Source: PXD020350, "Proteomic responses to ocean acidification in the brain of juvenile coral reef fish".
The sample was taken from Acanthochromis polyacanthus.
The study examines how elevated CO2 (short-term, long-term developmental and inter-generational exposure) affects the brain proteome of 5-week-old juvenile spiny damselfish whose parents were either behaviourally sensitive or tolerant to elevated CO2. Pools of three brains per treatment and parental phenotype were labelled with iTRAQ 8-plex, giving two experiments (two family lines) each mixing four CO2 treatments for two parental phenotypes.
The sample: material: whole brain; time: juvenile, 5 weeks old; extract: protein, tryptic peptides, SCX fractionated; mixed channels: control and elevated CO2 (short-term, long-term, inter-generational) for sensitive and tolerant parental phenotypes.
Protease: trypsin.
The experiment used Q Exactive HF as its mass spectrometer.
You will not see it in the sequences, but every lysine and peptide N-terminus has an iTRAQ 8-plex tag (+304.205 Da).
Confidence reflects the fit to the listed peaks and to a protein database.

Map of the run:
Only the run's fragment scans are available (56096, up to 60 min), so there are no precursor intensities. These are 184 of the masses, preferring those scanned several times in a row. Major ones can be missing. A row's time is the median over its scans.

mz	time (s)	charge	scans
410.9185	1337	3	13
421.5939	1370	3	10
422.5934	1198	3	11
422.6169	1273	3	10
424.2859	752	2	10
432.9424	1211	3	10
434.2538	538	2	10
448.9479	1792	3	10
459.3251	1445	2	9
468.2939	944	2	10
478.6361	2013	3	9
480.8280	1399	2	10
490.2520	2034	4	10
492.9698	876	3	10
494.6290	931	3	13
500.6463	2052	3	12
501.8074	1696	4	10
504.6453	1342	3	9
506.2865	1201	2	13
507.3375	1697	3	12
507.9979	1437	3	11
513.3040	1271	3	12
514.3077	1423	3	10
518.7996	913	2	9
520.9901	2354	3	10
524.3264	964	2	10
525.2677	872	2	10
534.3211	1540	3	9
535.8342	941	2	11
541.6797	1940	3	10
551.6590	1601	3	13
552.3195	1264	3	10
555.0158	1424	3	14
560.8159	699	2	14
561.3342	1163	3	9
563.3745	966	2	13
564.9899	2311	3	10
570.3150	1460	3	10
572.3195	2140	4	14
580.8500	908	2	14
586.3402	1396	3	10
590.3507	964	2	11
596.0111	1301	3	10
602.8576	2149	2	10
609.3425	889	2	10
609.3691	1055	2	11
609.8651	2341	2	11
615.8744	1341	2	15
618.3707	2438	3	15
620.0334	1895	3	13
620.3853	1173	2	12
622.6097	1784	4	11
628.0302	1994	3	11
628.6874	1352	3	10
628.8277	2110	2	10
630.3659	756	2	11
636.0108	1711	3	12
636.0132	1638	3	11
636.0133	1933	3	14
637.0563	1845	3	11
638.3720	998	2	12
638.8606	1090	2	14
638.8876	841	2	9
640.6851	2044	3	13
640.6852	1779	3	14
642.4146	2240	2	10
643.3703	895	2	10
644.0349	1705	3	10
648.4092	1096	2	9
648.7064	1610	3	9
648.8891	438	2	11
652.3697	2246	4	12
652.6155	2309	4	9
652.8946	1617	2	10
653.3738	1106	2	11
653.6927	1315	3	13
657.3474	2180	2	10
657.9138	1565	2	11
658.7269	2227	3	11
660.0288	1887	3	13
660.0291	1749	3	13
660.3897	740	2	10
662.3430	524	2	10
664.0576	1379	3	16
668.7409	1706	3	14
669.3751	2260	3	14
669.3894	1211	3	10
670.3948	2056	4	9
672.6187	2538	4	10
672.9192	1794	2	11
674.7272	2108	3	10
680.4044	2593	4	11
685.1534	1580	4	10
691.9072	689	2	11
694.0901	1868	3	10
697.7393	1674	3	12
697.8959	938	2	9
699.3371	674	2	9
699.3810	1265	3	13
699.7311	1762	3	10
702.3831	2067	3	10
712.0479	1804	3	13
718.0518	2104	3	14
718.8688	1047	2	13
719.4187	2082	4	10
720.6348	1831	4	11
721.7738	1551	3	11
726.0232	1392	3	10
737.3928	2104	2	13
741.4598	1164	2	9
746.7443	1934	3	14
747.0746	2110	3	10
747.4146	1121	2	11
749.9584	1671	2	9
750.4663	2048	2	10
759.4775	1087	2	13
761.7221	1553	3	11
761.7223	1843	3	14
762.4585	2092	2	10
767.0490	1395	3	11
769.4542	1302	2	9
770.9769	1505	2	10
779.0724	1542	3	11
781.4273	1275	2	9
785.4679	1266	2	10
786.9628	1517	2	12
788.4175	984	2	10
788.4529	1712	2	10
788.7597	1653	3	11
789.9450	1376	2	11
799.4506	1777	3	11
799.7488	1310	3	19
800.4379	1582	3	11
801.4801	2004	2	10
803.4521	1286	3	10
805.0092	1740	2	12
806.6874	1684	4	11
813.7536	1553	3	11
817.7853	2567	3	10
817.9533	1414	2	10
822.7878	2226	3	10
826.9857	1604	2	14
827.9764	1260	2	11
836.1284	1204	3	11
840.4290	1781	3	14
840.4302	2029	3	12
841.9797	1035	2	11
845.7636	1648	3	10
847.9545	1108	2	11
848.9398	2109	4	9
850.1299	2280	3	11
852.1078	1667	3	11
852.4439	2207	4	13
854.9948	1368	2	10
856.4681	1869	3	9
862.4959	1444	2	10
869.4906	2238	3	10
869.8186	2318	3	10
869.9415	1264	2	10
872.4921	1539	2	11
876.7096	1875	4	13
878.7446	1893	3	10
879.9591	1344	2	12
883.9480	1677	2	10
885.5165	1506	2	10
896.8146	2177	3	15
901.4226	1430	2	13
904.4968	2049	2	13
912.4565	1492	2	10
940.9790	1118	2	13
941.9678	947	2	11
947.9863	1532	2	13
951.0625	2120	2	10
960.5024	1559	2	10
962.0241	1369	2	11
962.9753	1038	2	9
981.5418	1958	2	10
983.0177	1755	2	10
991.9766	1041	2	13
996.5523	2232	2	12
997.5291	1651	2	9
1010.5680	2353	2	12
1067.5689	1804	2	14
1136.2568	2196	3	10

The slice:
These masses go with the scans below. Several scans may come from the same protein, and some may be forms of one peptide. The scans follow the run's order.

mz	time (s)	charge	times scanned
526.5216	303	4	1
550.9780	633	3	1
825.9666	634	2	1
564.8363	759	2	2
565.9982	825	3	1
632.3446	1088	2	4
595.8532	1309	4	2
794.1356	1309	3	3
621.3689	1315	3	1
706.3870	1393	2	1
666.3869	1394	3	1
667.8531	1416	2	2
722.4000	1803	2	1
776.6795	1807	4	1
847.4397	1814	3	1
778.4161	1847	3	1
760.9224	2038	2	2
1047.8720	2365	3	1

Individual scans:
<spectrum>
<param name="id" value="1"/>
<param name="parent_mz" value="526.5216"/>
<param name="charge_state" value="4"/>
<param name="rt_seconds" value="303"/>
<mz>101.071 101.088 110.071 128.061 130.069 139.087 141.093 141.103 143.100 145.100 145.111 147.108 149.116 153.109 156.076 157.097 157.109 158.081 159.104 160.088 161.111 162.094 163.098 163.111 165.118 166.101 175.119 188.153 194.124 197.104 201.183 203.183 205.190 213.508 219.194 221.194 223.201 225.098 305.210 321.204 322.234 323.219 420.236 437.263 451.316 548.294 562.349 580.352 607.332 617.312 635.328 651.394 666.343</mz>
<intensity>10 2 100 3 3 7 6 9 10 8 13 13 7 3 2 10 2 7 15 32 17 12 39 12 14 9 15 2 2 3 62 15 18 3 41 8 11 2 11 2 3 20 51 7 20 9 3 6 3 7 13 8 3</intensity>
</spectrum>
Putative peptide: DQSHEEREHAEK
P(correct): 95%
Matched peaks: 451.316 -> y1 | 580.352 -> y2 | 651.394 -> y3 | 666.343 -> y8++ | 420.236 -> b1 | 548.294 -> b2 | 635.328 -> b3 | 562.349 -> y2-H2O | 617.312 -> b3-H2O | 607.332 -> a3 | 101.071 -> imm Q | 110.071 -> imm H | 305.210 -> cleaved tag

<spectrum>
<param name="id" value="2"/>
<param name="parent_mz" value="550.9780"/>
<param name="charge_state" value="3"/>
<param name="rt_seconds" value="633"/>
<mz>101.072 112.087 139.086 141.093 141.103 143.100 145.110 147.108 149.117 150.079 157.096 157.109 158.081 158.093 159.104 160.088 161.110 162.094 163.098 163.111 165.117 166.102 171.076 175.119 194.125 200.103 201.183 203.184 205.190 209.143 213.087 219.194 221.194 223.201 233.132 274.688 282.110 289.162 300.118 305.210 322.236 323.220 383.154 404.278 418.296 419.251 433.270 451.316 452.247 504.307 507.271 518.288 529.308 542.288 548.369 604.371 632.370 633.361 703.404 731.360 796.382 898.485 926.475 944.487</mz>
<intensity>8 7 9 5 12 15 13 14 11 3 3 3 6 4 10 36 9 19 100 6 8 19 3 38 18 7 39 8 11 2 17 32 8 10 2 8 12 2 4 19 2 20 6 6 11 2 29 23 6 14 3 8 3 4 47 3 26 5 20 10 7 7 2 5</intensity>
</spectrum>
Putative peptide: QAQAPDSTPK
P(correct): 99%
Matched peaks: 451.316 -> y1 | 548.369 -> y2 | 274.688 -> y2++ | 433.270 -> b1 | 504.307 -> b2 | 632.370 -> b3 | 703.404 -> b4 | 604.371 -> a3 | 282.110 -> internal PDS-H2O | 300.118 -> internal PDS | 101.072 -> imm Q | 305.210 -> cleaved tag

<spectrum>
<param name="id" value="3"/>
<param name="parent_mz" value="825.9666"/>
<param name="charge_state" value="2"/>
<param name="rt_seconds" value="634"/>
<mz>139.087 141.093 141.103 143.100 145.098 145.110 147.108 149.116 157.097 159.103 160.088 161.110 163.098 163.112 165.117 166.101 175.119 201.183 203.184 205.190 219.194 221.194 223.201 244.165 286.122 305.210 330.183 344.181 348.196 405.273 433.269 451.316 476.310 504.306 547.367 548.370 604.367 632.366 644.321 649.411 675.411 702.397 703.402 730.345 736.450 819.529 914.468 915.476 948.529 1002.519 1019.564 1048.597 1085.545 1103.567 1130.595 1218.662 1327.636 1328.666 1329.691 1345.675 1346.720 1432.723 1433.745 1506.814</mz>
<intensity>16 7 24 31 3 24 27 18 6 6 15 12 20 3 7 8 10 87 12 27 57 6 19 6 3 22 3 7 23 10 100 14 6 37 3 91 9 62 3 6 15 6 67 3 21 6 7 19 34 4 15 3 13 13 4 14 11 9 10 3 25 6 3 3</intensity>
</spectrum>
Same neutral mass as scan 2, in a different charge state and at about the same time. The peaks in common include scan 2's b1, b2, b3, b4, y1 and y2.
Putative peptide: QAQAPDSTPK
P(correct): 99%
Matched peaks: 451.316 -> y1 | 548.370 -> y2 | 649.411 -> y3 | 736.450 -> y4 | 948.529 -> y6 | 1019.564 -> y7 | 1218.662 -> y9 | 433.269 -> b1 | 504.306 -> b2 | 632.366 -> b3 | 703.402 -> b4 | 915.476 -> b6 | 1002.519 -> b7 | 1103.567 -> b8 | 1130.595 -> y8-NH3 | 1085.545 -> b8-H2O | 405.273 -> a1 | 476.310 -> a2 | 604.367 -> a3 | 675.411 -> a4 | 305.210 -> cleaved tag

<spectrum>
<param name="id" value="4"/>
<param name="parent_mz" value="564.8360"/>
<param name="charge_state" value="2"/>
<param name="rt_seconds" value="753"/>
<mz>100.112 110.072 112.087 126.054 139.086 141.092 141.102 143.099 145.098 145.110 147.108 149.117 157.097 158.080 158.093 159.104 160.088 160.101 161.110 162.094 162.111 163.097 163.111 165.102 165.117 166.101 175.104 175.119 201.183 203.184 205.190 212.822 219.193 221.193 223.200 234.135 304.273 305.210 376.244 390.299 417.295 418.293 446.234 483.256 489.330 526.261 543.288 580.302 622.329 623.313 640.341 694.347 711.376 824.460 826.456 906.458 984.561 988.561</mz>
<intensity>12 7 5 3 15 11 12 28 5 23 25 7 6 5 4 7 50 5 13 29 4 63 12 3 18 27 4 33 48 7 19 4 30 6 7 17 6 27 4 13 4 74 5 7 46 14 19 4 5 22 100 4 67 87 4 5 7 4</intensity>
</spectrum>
Putative peptide: LAPPPSSR
P(correct): 99%
Matched peaks: 175.119 -> y1 | 446.234 -> y4 | 543.288 -> y5 | 640.341 -> y6 | 711.376 -> y7 | 418.293 -> b1 | 489.330 -> b2 | 158.093 -> y1-NH3 | 526.261 -> y5-NH3 | 622.329 -> y6-H2O | 623.313 -> y6-NH3 | 694.347 -> y7-NH3 | 390.299 -> a1 | 112.087 -> imm R-NH3 | 305.210 -> cleaved tag

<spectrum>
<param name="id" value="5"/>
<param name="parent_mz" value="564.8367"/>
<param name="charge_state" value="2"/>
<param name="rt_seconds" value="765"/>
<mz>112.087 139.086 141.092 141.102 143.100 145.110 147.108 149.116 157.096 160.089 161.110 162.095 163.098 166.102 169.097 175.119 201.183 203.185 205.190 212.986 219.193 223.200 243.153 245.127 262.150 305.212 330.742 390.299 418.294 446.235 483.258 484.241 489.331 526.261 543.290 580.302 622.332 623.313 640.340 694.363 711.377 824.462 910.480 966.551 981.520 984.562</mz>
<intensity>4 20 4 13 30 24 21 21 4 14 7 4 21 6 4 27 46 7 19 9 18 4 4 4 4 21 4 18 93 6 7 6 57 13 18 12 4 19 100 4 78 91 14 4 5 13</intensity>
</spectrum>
Same precursor as scan 4 and at about the same time. The peaks in common include scan 4's b1, b2, y1, y4, y5, y6 and y7.
Putative peptide: LAPPPSSR
P(correct): 99%
Matched peaks: 175.119 -> y1 | 262.150 -> y2 | 446.235 -> y4 | 543.290 -> y5 | 640.340 -> y6 | 711.377 -> y7 | 418.294 -> b1 | 489.331 -> b2 | 245.127 -> y2-NH3 | 526.261 -> y5-NH3 | 622.332 -> y6-H2O | 623.313 -> y6-NH3 | 390.299 -> a1 | 141.102 -> internal AP-CO | 169.097 -> internal AP | 112.087 -> imm R-NH3 | 305.212 -> cleaved tag

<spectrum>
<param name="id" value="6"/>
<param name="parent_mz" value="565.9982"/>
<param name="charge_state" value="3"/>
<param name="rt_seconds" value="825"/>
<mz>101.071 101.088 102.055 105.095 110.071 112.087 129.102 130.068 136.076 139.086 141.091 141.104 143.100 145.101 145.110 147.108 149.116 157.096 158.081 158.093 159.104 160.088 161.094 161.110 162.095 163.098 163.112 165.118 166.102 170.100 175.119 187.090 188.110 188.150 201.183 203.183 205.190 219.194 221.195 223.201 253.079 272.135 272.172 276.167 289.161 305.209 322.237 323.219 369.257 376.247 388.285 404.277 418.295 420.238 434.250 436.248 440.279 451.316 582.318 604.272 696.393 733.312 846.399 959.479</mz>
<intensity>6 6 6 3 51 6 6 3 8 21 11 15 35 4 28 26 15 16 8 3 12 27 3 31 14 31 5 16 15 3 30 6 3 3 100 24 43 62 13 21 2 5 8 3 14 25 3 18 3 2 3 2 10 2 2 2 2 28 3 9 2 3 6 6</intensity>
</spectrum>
Putative peptide: KLLEGEENR
P(correct): 90%
Matched peaks: 175.119 -> y1 | 289.161 -> y2 | 604.272 -> y5 | 733.312 -> y6 | 846.399 -> y7 | 959.479 -> y8 | 369.257 -> b1++ | 158.093 -> y1-NH3 | 272.135 -> y2-NH3 | 102.055 -> imm E | 112.087 -> imm R-NH3

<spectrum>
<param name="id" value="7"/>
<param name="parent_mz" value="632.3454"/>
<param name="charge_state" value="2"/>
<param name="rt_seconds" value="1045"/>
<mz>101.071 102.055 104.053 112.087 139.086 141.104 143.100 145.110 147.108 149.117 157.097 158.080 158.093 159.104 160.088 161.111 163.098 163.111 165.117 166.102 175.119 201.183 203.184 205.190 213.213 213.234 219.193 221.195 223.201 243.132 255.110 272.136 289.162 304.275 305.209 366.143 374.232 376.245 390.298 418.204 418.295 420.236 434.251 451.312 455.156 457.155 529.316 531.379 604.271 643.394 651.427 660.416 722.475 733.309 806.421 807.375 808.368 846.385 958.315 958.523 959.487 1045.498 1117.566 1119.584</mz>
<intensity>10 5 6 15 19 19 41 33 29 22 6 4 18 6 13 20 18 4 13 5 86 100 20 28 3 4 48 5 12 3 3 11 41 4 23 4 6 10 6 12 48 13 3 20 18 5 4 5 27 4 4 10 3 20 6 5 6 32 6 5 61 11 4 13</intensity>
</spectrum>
Against scan 6, this peptide measures about 432.30 Da lighter. The peaks in common include scan 6's y1, y2, y5, y6 and y7.
Putative peptide: LLEGEENR
P(correct): 99%
Matched peaks: 175.119 -> y1 | 289.162 -> y2 | 418.204 -> y3 | 604.271 -> y5 | 733.309 -> y6 | 846.385 -> y7 | 418.295 -> b1 | 531.379 -> b2 | 660.416 -> b3 | 158.093 -> y1-NH3 | 272.136 -> y2-NH3 | 390.298 -> a1 | 102.055 -> imm E | 112.087 -> imm R-NH3

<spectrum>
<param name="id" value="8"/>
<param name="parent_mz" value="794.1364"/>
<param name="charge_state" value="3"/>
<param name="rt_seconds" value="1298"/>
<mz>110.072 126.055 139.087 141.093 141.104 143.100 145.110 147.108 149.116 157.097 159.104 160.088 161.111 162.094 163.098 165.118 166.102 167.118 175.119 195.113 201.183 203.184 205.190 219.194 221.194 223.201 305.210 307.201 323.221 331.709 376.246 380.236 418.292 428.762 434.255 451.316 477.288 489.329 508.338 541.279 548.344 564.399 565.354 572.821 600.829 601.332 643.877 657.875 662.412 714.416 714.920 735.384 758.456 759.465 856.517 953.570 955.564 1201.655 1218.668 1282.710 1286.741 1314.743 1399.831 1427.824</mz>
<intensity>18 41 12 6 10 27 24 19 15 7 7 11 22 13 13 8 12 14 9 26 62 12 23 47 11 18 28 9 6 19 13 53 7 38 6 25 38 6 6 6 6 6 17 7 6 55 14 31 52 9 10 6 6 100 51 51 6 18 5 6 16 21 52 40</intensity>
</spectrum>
Putative peptide: SRPQGSGGLGLLPPPPGGK
P(correct): 99%
Matched peaks: 451.316 -> y1 | 508.338 -> y2 | 565.354 -> y3 | 662.412 -> y4 | 331.709 -> y4++ | 759.465 -> y5 | 380.236 -> y5++ | 856.517 -> y6 | 428.762 -> y6++ | 953.570 -> y7 | 477.288 -> y7++ | 548.344 -> b2 | 572.821 -> b9++ | 1201.655 -> b10 | 601.332 -> b10++ | 1314.743 -> b11 | 657.875 -> b11++ | 1427.824 -> b12 | 714.416 -> b12++ | 1286.741 -> a11 | 1399.831 -> a12 | 167.118 -> internal PP-CO | 195.113 -> internal PP | 305.210 -> cleaved tag | 714.920 -> b12++ isotope

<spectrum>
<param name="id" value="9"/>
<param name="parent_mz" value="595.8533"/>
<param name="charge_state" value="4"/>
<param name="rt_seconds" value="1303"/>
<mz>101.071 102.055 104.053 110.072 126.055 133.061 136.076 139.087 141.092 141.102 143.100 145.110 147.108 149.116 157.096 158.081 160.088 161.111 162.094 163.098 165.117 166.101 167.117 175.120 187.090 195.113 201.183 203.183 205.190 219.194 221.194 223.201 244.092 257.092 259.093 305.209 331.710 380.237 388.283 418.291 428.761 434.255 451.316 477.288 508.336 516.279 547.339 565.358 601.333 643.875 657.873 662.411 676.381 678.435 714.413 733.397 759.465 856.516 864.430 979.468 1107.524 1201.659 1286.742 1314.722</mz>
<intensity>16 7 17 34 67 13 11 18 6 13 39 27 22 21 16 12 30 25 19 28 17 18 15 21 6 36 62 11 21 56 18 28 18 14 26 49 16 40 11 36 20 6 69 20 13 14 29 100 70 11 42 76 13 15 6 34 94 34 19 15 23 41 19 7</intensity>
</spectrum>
Same neutral mass as scan 8, at another charge and at about the same time. Shared peaks include that scan's y3, y4, y4++, y5, y5++, y6, y6++ and y7++.
Putative peptide: SRPQGSGGLGLLPPPPGGK
P(correct): 99%
Matched peaks: 451.316 -> y1 | 508.336 -> y2 | 565.358 -> y3 | 662.411 -> y4 | 331.710 -> y4++ | 759.465 -> y5 | 380.237 -> y5++ | 856.516 -> y6 | 428.761 -> y6++ | 477.288 -> y7++ | 516.279 -> b8++ | 1201.659 -> b10 | 601.333 -> b10++ | 657.873 -> b11++ | 714.413 -> b12++ | 101.071 -> imm Q | 305.209 -> cleaved tag

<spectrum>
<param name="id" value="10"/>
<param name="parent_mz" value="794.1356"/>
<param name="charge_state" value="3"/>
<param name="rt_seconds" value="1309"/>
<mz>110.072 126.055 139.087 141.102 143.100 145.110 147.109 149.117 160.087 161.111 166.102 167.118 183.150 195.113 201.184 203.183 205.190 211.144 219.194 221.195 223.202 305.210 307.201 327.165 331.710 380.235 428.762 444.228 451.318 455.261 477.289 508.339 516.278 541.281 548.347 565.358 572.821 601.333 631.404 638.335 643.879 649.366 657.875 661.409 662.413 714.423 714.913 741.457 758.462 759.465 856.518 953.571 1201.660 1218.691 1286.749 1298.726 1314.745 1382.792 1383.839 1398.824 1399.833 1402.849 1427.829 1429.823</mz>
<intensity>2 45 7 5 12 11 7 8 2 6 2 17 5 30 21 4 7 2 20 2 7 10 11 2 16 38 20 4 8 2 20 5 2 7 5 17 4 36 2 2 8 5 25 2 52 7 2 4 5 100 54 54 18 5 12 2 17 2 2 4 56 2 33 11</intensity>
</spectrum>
The same neutral mass as scan 9, at another charge and at about the same time. Recurring here: that scan's y3, y4, y4++, y5, y5++, y6, y6++ and y7++.
Putative peptide: SRPQGSGGLGLLPPPPGGK
P(correct): 99%
Matched peaks: 451.318 -> y1 | 508.339 -> y2 | 565.358 -> y3 | 662.413 -> y4 | 331.710 -> y4++ | 759.465 -> y5 | 380.235 -> y5++ | 856.518 -> y6 | 428.762 -> y6++ | 953.571 -> y7 | 477.289 -> y7++ | 548.347 -> b2 | 516.278 -> b8++ | 572.821 -> b9++ | 1201.660 -> b10 | 601.333 -> b10++ | 1314.745 -> b11 | 657.875 -> b11++ | 1427.829 -> b12 | 714.423 -> b12++ | 649.366 -> b11-NH3++ | 1286.749 -> a11 | 1399.833 -> a12 | 167.118 -> internal PP-CO | 183.150 -> internal LP-CO | 195.113 -> internal PP | 211.144 -> internal LP | 305.210 -> cleaved tag

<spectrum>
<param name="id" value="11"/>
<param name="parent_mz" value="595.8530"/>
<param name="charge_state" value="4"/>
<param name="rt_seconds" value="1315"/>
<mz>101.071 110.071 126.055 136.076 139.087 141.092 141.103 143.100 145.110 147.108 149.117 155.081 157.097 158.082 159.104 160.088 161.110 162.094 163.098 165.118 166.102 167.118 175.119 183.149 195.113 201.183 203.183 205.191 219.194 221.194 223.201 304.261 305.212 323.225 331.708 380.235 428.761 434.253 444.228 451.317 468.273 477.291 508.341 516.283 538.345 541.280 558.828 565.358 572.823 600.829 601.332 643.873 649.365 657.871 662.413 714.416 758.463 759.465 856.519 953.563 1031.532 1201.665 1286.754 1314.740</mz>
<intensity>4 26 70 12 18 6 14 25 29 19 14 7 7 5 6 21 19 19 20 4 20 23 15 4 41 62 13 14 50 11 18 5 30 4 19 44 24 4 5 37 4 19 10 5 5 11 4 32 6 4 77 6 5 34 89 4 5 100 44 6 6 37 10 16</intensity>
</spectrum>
Same precursor as scan 9 and at about the same time. Shared peaks include that scan's y3, y4, y4++, y5, y5++, y6, y6++ and y7++.
Putative peptide: SRPQGSGGLGLLPPPPGGK
P(correct): 99%
Matched peaks: 451.317 -> y1 | 508.341 -> y2 | 565.358 -> y3 | 662.413 -> y4 | 331.708 -> y4++ | 759.465 -> y5 | 380.235 -> y5++ | 856.519 -> y6 | 428.761 -> y6++ | 953.563 -> y7 | 477.291 -> y7++ | 516.283 -> b8++ | 572.823 -> b9++ | 1201.665 -> b10 | 601.332 -> b10++ | 1314.740 -> b11 | 657.871 -> b11++ | 714.416 -> b12++ | 649.365 -> b11-NH3++ | 155.081 -> internal PG | 167.118 -> internal PP-CO | 195.113 -> internal PP | 101.071 -> imm Q | 305.212 -> cleaved tag

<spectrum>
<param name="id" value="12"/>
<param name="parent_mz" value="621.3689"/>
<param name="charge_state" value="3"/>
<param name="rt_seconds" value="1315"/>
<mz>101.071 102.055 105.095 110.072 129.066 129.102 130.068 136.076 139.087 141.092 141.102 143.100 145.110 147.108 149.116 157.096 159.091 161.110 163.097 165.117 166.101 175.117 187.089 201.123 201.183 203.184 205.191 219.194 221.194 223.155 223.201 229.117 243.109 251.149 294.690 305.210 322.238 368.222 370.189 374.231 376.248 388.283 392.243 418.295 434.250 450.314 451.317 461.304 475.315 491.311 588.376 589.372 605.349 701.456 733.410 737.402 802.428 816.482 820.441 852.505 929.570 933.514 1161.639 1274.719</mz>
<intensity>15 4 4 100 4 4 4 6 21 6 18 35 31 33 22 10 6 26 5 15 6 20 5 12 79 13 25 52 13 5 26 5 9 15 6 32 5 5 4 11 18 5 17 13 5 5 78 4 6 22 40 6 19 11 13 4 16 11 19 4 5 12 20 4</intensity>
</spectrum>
Putative peptide: SVNQSLLDLHK
P(correct): 99%
Matched peaks: 451.317 -> y1 | 588.376 -> y2 | 294.690 -> y2++ | 701.456 -> y3 | 816.482 -> y4 | 929.570 -> y5 | 392.243 -> b1 | 491.311 -> b2 | 605.349 -> b3 | 733.410 -> b4 | 820.441 -> b5 | 933.514 -> b6 | 1161.639 -> b8 | 1274.719 -> b9 | 802.428 -> b5-H2O | 101.071 -> imm Q | 110.072 -> imm H | 305.210 -> cleaved tag

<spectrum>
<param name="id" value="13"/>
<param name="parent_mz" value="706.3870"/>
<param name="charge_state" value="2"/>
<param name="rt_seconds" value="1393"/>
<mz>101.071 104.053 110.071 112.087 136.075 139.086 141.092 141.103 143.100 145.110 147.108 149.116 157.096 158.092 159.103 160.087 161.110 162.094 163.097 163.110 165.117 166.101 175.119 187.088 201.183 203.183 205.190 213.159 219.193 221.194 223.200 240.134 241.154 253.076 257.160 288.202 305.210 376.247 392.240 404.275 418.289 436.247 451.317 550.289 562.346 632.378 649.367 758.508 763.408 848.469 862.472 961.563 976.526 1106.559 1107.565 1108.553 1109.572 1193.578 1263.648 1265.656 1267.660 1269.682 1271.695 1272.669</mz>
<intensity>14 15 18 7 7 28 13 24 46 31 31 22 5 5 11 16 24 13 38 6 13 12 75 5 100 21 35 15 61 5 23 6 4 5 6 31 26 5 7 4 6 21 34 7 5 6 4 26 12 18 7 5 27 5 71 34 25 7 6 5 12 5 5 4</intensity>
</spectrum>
Putative peptide: MNVMTVGTVR
P(correct): 99%
Matched peaks: 175.119 -> y1 | 632.378 -> y6 | 763.408 -> y7 | 862.472 -> y8 | 976.526 -> y9 | 436.247 -> b1 | 550.289 -> b2 | 649.367 -> b3 | 158.092 -> y1-NH3 | 257.160 -> y2-NH3 | 104.053 -> imm M | 112.087 -> imm R-NH3 | 305.210 -> cleaved tag

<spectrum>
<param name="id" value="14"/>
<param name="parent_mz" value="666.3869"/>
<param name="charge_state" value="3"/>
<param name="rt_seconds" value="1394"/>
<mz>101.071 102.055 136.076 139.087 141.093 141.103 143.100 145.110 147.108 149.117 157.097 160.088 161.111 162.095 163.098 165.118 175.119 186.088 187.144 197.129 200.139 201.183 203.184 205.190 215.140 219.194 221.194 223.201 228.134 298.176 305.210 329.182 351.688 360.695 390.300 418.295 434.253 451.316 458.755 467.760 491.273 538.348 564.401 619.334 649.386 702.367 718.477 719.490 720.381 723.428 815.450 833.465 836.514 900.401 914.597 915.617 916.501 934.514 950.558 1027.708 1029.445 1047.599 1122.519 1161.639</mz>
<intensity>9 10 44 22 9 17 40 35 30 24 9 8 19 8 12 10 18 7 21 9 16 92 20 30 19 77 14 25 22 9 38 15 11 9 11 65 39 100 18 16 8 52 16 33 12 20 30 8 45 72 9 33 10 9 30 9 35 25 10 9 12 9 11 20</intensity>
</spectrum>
Putative peptide: EGQTITLNIGQSK
P(correct): 99%
Matched peaks: 451.316 -> y1 | 538.348 -> y2 | 723.428 -> y4 | 836.514 -> y5 | 950.558 -> y6 | 434.253 -> b1 | 491.273 -> b2 | 619.334 -> b3 | 720.381 -> b4 | 833.465 -> b5 | 934.514 -> b6 | 1047.599 -> b7 | 1161.639 -> b8 | 649.386 -> y3-NH3 | 702.367 -> b4-H2O | 815.450 -> b5-H2O | 916.501 -> b6-H2O | 329.182 -> internal TLN | 101.071 -> imm Q | 102.055 -> imm E | 305.210 -> cleaved tag

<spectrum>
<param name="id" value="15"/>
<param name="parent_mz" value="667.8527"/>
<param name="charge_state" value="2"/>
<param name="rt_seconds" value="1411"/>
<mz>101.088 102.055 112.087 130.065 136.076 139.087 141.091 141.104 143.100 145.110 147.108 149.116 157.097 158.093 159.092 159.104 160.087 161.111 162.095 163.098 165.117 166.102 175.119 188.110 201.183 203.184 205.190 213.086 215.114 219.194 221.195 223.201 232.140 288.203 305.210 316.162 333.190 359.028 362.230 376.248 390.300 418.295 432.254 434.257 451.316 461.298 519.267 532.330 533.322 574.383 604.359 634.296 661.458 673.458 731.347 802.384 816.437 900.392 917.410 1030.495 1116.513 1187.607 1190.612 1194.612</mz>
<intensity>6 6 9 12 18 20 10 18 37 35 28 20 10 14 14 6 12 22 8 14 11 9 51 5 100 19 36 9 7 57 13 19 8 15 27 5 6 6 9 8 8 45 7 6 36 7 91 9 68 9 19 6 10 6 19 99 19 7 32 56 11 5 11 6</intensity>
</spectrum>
Putative peptide: LDAPDWTGR
P(correct): 99%
Matched peaks: 175.119 -> y1 | 232.140 -> y2 | 333.190 -> y3 | 519.267 -> y4 | 634.296 -> y5 | 731.347 -> y6 | 802.384 -> y7 | 917.410 -> y8 | 418.295 -> b1 | 533.322 -> b2 | 604.359 -> b3 | 816.437 -> b5 | 158.093 -> y1-NH3 | 215.114 -> y2-NH3 | 316.162 -> y3-NH3 | 900.392 -> y8-NH3 | 390.300 -> a1 | 112.087 -> imm R-NH3 | 159.092 -> imm W | 305.210 -> cleaved tag

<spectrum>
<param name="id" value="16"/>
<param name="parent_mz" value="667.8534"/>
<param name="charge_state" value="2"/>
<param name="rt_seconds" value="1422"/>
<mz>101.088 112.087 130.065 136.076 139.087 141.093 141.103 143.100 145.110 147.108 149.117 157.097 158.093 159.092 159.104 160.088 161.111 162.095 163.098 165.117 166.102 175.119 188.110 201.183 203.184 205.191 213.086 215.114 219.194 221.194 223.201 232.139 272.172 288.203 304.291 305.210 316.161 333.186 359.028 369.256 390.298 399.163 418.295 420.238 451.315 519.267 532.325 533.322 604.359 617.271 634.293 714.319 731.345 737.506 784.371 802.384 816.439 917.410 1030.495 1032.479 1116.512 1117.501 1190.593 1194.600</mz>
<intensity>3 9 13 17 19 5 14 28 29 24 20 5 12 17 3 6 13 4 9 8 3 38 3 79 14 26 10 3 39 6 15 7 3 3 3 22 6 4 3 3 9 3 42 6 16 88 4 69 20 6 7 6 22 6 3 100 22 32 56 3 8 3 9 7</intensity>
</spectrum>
The same precursor as scan 15 and at about the same time. The peaks in common include that scan's y1, y2, y3, y4, y5, y6, y7 and y8.
Putative peptide: LDAPDWTGR
P(correct): 99%
Matched peaks: 175.119 -> y1 | 232.139 -> y2 | 333.186 -> y3 | 519.267 -> y4 | 634.293 -> y5 | 731.345 -> y6 | 802.384 -> y7 | 917.410 -> y8 | 418.295 -> b1 | 533.322 -> b2 | 604.359 -> b3 | 816.439 -> b5 | 158.093 -> y1-NH3 | 215.114 -> y2-NH3 | 316.161 -> y3-NH3 | 617.271 -> y5-NH3 | 714.319 -> y6-NH3 | 784.371 -> y7-H2O | 390.298 -> a1 | 213.086 -> internal PD | 399.163 -> internal PDW | 112.087 -> imm R-NH3 | 159.092 -> imm W | 305.210 -> cleaved tag

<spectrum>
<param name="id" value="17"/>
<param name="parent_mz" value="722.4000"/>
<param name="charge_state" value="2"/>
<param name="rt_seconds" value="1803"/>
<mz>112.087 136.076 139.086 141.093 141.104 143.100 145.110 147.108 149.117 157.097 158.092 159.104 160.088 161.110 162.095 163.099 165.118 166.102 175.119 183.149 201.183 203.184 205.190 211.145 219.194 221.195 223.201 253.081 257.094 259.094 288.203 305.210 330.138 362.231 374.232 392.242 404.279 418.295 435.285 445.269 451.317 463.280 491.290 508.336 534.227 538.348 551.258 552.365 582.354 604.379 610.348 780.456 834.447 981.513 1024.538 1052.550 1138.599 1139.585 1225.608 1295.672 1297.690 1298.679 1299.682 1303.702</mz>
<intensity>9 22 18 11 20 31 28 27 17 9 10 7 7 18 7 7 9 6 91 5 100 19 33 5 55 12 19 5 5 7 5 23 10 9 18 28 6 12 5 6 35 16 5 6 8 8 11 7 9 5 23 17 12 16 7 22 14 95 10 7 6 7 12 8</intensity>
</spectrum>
Putative peptide: SAFIGIGFGDR
P(correct): 99%
Matched peaks: 175.119 -> y1 | 551.258 -> y5 | 834.447 -> y8 | 981.513 -> y9 | 1052.550 -> y10 | 392.242 -> b1 | 463.280 -> b2 | 610.348 -> b3 | 780.456 -> b5 | 158.092 -> y1-NH3 | 330.138 -> y3-NH3 | 534.227 -> y5-NH3 | 445.269 -> b2-H2O | 435.285 -> a2 | 582.354 -> a3 | 112.087 -> imm R-NH3 | 305.210 -> cleaved tag

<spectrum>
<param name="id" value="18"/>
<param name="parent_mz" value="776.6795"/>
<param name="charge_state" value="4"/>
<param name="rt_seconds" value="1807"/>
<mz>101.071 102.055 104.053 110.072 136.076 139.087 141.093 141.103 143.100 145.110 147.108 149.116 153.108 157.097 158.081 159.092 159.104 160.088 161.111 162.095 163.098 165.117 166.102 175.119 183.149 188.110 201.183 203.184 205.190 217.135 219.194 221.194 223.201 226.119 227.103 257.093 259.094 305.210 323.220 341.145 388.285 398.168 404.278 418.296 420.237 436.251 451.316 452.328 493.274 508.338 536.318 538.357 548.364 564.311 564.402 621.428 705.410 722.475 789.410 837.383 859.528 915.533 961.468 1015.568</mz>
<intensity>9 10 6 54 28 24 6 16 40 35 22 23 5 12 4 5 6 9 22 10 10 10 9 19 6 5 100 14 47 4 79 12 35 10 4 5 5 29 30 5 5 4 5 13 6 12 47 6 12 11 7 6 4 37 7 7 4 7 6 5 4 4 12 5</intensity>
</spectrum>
Putative peptide: MGAPQN(deam)GLAEYLFDKHTLGK
P(correct): 95%
Matched peaks: 451.316 -> y1 | 508.338 -> y2 | 621.428 -> y3 | 722.475 -> y4 | 859.528 -> y5 | 915.533 -> y10++ | 1015.568 -> y12++ | 436.251 -> b1 | 493.274 -> b2 | 564.311 -> b3 | 789.410 -> b5 | 961.468 -> b7 | 536.318 -> a3 | 226.119 -> internal GAP | 341.145 -> internal PQN(deam) | 398.168 -> internal PQN(deam)G | 101.071 -> imm Q | 102.055 -> imm E | 104.053 -> imm M | 110.072 -> imm H | 136.076 -> imm Y | 305.210 -> cleaved tag

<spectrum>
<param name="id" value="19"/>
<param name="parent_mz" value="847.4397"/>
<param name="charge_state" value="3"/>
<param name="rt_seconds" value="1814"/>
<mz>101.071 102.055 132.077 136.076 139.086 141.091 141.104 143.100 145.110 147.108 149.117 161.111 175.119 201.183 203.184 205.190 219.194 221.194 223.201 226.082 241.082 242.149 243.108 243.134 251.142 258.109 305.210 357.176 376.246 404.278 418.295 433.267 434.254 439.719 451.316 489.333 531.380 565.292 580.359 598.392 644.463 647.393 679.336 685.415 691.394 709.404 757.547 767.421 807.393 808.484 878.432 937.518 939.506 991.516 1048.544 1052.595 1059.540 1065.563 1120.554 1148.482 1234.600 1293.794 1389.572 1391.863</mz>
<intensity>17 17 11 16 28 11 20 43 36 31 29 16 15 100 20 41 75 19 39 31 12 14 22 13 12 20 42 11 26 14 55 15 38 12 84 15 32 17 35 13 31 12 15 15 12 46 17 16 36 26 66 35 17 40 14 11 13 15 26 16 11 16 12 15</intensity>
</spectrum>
Putative peptide: EMNQALENQLQEVEEK
P(correct): 99%
Matched peaks: 451.316 -> y1 | 580.359 -> y2 | 709.404 -> y3 | 937.518 -> y5 | 1065.563 -> y6 | 434.254 -> b1 | 565.292 -> b2 | 679.336 -> b3 | 807.393 -> b4 | 878.432 -> b5 | 991.516 -> b6 | 1120.554 -> b7 | 1234.600 -> b8 | 691.394 -> y3-H2O | 1048.544 -> y6-NH3 | 357.176 -> internal LEN | 101.071 -> imm Q | 102.055 -> imm E | 305.210 -> cleaved tag

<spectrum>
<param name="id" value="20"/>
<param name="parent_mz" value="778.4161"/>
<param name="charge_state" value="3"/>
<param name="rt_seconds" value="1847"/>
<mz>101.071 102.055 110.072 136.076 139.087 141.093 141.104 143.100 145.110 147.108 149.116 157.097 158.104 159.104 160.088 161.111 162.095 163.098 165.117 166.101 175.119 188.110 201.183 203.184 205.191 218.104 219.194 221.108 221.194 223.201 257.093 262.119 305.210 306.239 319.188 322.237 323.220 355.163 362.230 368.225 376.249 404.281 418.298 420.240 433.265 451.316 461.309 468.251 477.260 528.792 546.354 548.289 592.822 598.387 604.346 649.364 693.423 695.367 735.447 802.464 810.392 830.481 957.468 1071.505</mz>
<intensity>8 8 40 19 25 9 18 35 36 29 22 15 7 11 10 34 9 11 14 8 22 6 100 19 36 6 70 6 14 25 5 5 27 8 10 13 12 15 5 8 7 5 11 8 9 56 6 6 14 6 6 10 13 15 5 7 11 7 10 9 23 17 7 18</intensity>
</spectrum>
Putative peptide: GDAFDFNVALQDHFK with an M+1 precursor
P(correct): 98%
Matched peaks: 451.316 -> y1 | 598.387 -> y2 | 735.447 -> y3 | 368.225 -> y3++ | 362.230 -> b1 | 477.260 -> b2 | 695.367 -> b4 | 810.392 -> b5 | 957.468 -> b6 | 1071.505 -> b7 | 101.071 -> imm Q | 110.072 -> imm H | 305.210 -> cleaved tag

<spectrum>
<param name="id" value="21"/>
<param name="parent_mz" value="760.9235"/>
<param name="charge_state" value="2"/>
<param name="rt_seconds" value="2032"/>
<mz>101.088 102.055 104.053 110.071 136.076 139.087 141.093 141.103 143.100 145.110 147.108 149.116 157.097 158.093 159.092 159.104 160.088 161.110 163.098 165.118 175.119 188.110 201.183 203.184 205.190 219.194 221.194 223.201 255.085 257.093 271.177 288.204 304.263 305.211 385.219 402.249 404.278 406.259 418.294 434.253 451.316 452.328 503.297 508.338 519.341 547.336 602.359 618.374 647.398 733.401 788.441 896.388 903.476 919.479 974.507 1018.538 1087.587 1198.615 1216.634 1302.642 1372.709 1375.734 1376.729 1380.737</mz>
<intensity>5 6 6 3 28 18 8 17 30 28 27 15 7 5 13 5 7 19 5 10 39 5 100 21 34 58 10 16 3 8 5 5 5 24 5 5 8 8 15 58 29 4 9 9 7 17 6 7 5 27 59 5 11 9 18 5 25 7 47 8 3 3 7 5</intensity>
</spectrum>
Putative peptide: ELADWVTNLR
P(correct): 99%
Matched peaks: 175.119 -> y1 | 288.204 -> y2 | 402.249 -> y3 | 503.297 -> y4 | 602.359 -> y5 | 788.441 -> y6 | 903.476 -> y7 | 974.507 -> y8 | 1087.587 -> y9 | 434.253 -> b1 | 547.336 -> b2 | 618.374 -> b3 | 733.401 -> b4 | 919.479 -> b5 | 1018.538 -> b6 | 158.093 -> y1-NH3 | 271.177 -> y2-NH3 | 385.219 -> y3-NH3 | 1216.634 -> b8-NH3 | 406.259 -> a1 | 519.341 -> a2 | 102.055 -> imm E | 159.092 -> imm W | 305.211 -> cleaved tag

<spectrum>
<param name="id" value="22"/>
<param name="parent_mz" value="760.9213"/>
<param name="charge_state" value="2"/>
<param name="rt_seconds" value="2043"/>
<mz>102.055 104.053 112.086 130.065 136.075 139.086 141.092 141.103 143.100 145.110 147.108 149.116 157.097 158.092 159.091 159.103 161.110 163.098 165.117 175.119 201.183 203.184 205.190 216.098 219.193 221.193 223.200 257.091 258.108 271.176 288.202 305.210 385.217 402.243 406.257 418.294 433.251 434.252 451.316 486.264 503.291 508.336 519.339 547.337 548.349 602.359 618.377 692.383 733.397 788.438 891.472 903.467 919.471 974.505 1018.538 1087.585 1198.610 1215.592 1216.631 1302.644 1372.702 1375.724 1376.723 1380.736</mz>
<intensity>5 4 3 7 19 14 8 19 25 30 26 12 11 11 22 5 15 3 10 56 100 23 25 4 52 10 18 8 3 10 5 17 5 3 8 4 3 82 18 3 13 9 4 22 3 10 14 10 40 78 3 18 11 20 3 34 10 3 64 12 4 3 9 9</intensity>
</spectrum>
Same precursor as scan 21 and at about the same time. Shared peaks include that scan's y2, y3, y4, y5, y6, y7, y8 and y9.
Putative peptide: ELADWVTNLR
P(correct): 99%
Matched peaks: 175.119 -> y1 | 288.202 -> y2 | 402.243 -> y3 | 503.291 -> y4 | 602.359 -> y5 | 788.438 -> y6 | 903.467 -> y7 | 974.505 -> y8 | 1087.585 -> y9 | 434.252 -> b1 | 547.337 -> b2 | 618.377 -> b3 | 733.397 -> b4 | 919.471 -> b5 | 1018.538 -> b6 | 158.092 -> y1-NH3 | 271.176 -> y2-NH3 | 385.217 -> y3-NH3 | 486.264 -> y4-NH3 | 406.257 -> a1 | 519.339 -> a2 | 216.098 -> internal TN | 102.055 -> imm E | 112.086 -> imm R-NH3 | 159.091 -> imm W | 305.210 -> cleaved tag

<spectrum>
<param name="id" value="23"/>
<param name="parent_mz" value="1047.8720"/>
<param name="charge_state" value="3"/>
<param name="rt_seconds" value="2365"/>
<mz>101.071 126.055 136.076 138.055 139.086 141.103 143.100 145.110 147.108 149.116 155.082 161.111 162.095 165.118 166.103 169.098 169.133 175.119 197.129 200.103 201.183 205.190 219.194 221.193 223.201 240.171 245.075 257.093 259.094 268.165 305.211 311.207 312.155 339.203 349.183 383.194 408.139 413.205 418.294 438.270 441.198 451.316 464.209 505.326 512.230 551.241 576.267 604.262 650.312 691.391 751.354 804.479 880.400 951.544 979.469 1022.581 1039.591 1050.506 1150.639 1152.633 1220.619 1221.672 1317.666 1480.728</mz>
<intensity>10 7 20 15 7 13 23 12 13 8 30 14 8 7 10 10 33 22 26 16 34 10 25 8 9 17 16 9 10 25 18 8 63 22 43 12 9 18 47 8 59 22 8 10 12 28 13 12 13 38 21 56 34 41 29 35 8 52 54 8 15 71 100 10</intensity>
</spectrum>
Putative peptide: ISGELFAQAPVDEYPGIAVETVSDSSR
P(correct): 99%
Matched peaks: 175.119 -> y1 | 349.183 -> y3 | 464.209 -> y4 | 551.241 -> y5 | 650.312 -> y6 | 751.354 -> y7 | 880.400 -> y8 | 979.469 -> y9 | 1050.506 -> y10 | 1220.619 -> y12 | 1317.666 -> y13 | 1480.728 -> y14 | 418.294 -> b1 | 505.326 -> b2 | 691.391 -> b4 | 804.479 -> b5 | 951.544 -> b6 | 1022.581 -> b7 | 1150.639 -> b8 | 1221.672 -> b9 | 141.103 -> internal AP-CO | 155.082 -> internal PG | 169.098 -> internal AP | 169.133 -> internal PV-CO | 197.129 -> internal PV | 200.103 -> internal AQ | 245.075 -> internal DE | 268.165 -> internal APV | 312.155 -> internal PVD | 339.203 -> internal PGIA | 383.194 -> internal APVD | 408.139 -> internal DEY | 438.270 -> internal PGIAV | 441.198 -> internal PVDE | 604.262 -> internal PVDEY | 101.071 -> imm Q | 136.076 -> imm Y | 305.211 -> cleaved tag

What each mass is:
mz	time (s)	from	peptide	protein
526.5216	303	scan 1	DQSHEEREHAEK	FTH1
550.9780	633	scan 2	QAQAPDSTPK	Adaptin ear-binding coat-associated protein 1 (A0A3Q1FS19)
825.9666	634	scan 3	QAQAPDSTPK	Adaptin ear-binding coat-associated protein 1 (A0A3Q1FS19)
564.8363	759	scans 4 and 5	LAPPPSSR	Adaptin ear-binding coat-associated protein 1 (A0A3Q1FS19)
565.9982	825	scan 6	KLLEGEENR	NEFL
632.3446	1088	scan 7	LLEGEENR	NEFL
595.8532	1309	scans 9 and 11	SRPQGSGGLGLLPPPPGGK	Adaptin ear-binding coat-associated protein 1 (A0A3Q1FS19)
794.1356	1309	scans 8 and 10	SRPQGSGGLGLLPPPPGGK	Adaptin ear-binding coat-associated protein 1 (A0A3Q1FS19)
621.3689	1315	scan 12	SVNQSLLDLHK	FTH1
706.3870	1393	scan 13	MNVMTVGTVR	NEFL
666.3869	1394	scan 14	EGQTITLNIGQSK	Adaptin ear-binding coat-associated protein 1 (A0A3Q1FS19)
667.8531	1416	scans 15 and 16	LDAPDWTGR	Adaptin ear-binding coat-associated protein 1 (A0A3Q1FS19)
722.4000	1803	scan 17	SAFIGIGFGDR	Adaptin ear-binding coat-associated protein 1 (A0A3Q1FS19)
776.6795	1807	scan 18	MGAPQN(deam)GLAEYLFDKHTLGK	FTH1
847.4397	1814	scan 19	EMNQALENQLQEVEEK	NEFL
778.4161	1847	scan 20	GDAFDFNVALQDHFK with an M+1 precursor	Adaptin ear-binding coat-associated protein 1 (A0A3Q1FS19)
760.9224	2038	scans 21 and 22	ELADWVTNLR	FTH1
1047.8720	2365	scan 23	ISGELFAQAPVDEYPGIAVETVSDSSR	Adaptin ear-binding coat-associated protein 1 (A0A3Q1FS19)

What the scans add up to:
- Scans 1, 12, 18, 21 and 22: 4 peptides of Ferritin (FTH1, A0A3Q1G0P1). These scans cover residues 58-69, 110-120, 148-157 and 159-178 of its 181 residues.
- Scans 2, 3, 4, 5, 8, 9, 10, 11, 14, 15, 16, 17, 20 and 23: 8 peptides of Adaptin ear-binding coat-associated protein 1 (A0A3Q1FS19). These scans cover residues 40-48, 66-92, 105-130, 141-150, 157-169 and 174-200 of its 261 residues.
- Scans 6, 7, 13 and 19: 4 peptides of Neurofilament light chain (NEFL, A0A3Q1EP85). These scans cover residues 316-325, 356-371 and 423-431 of its 635 residues.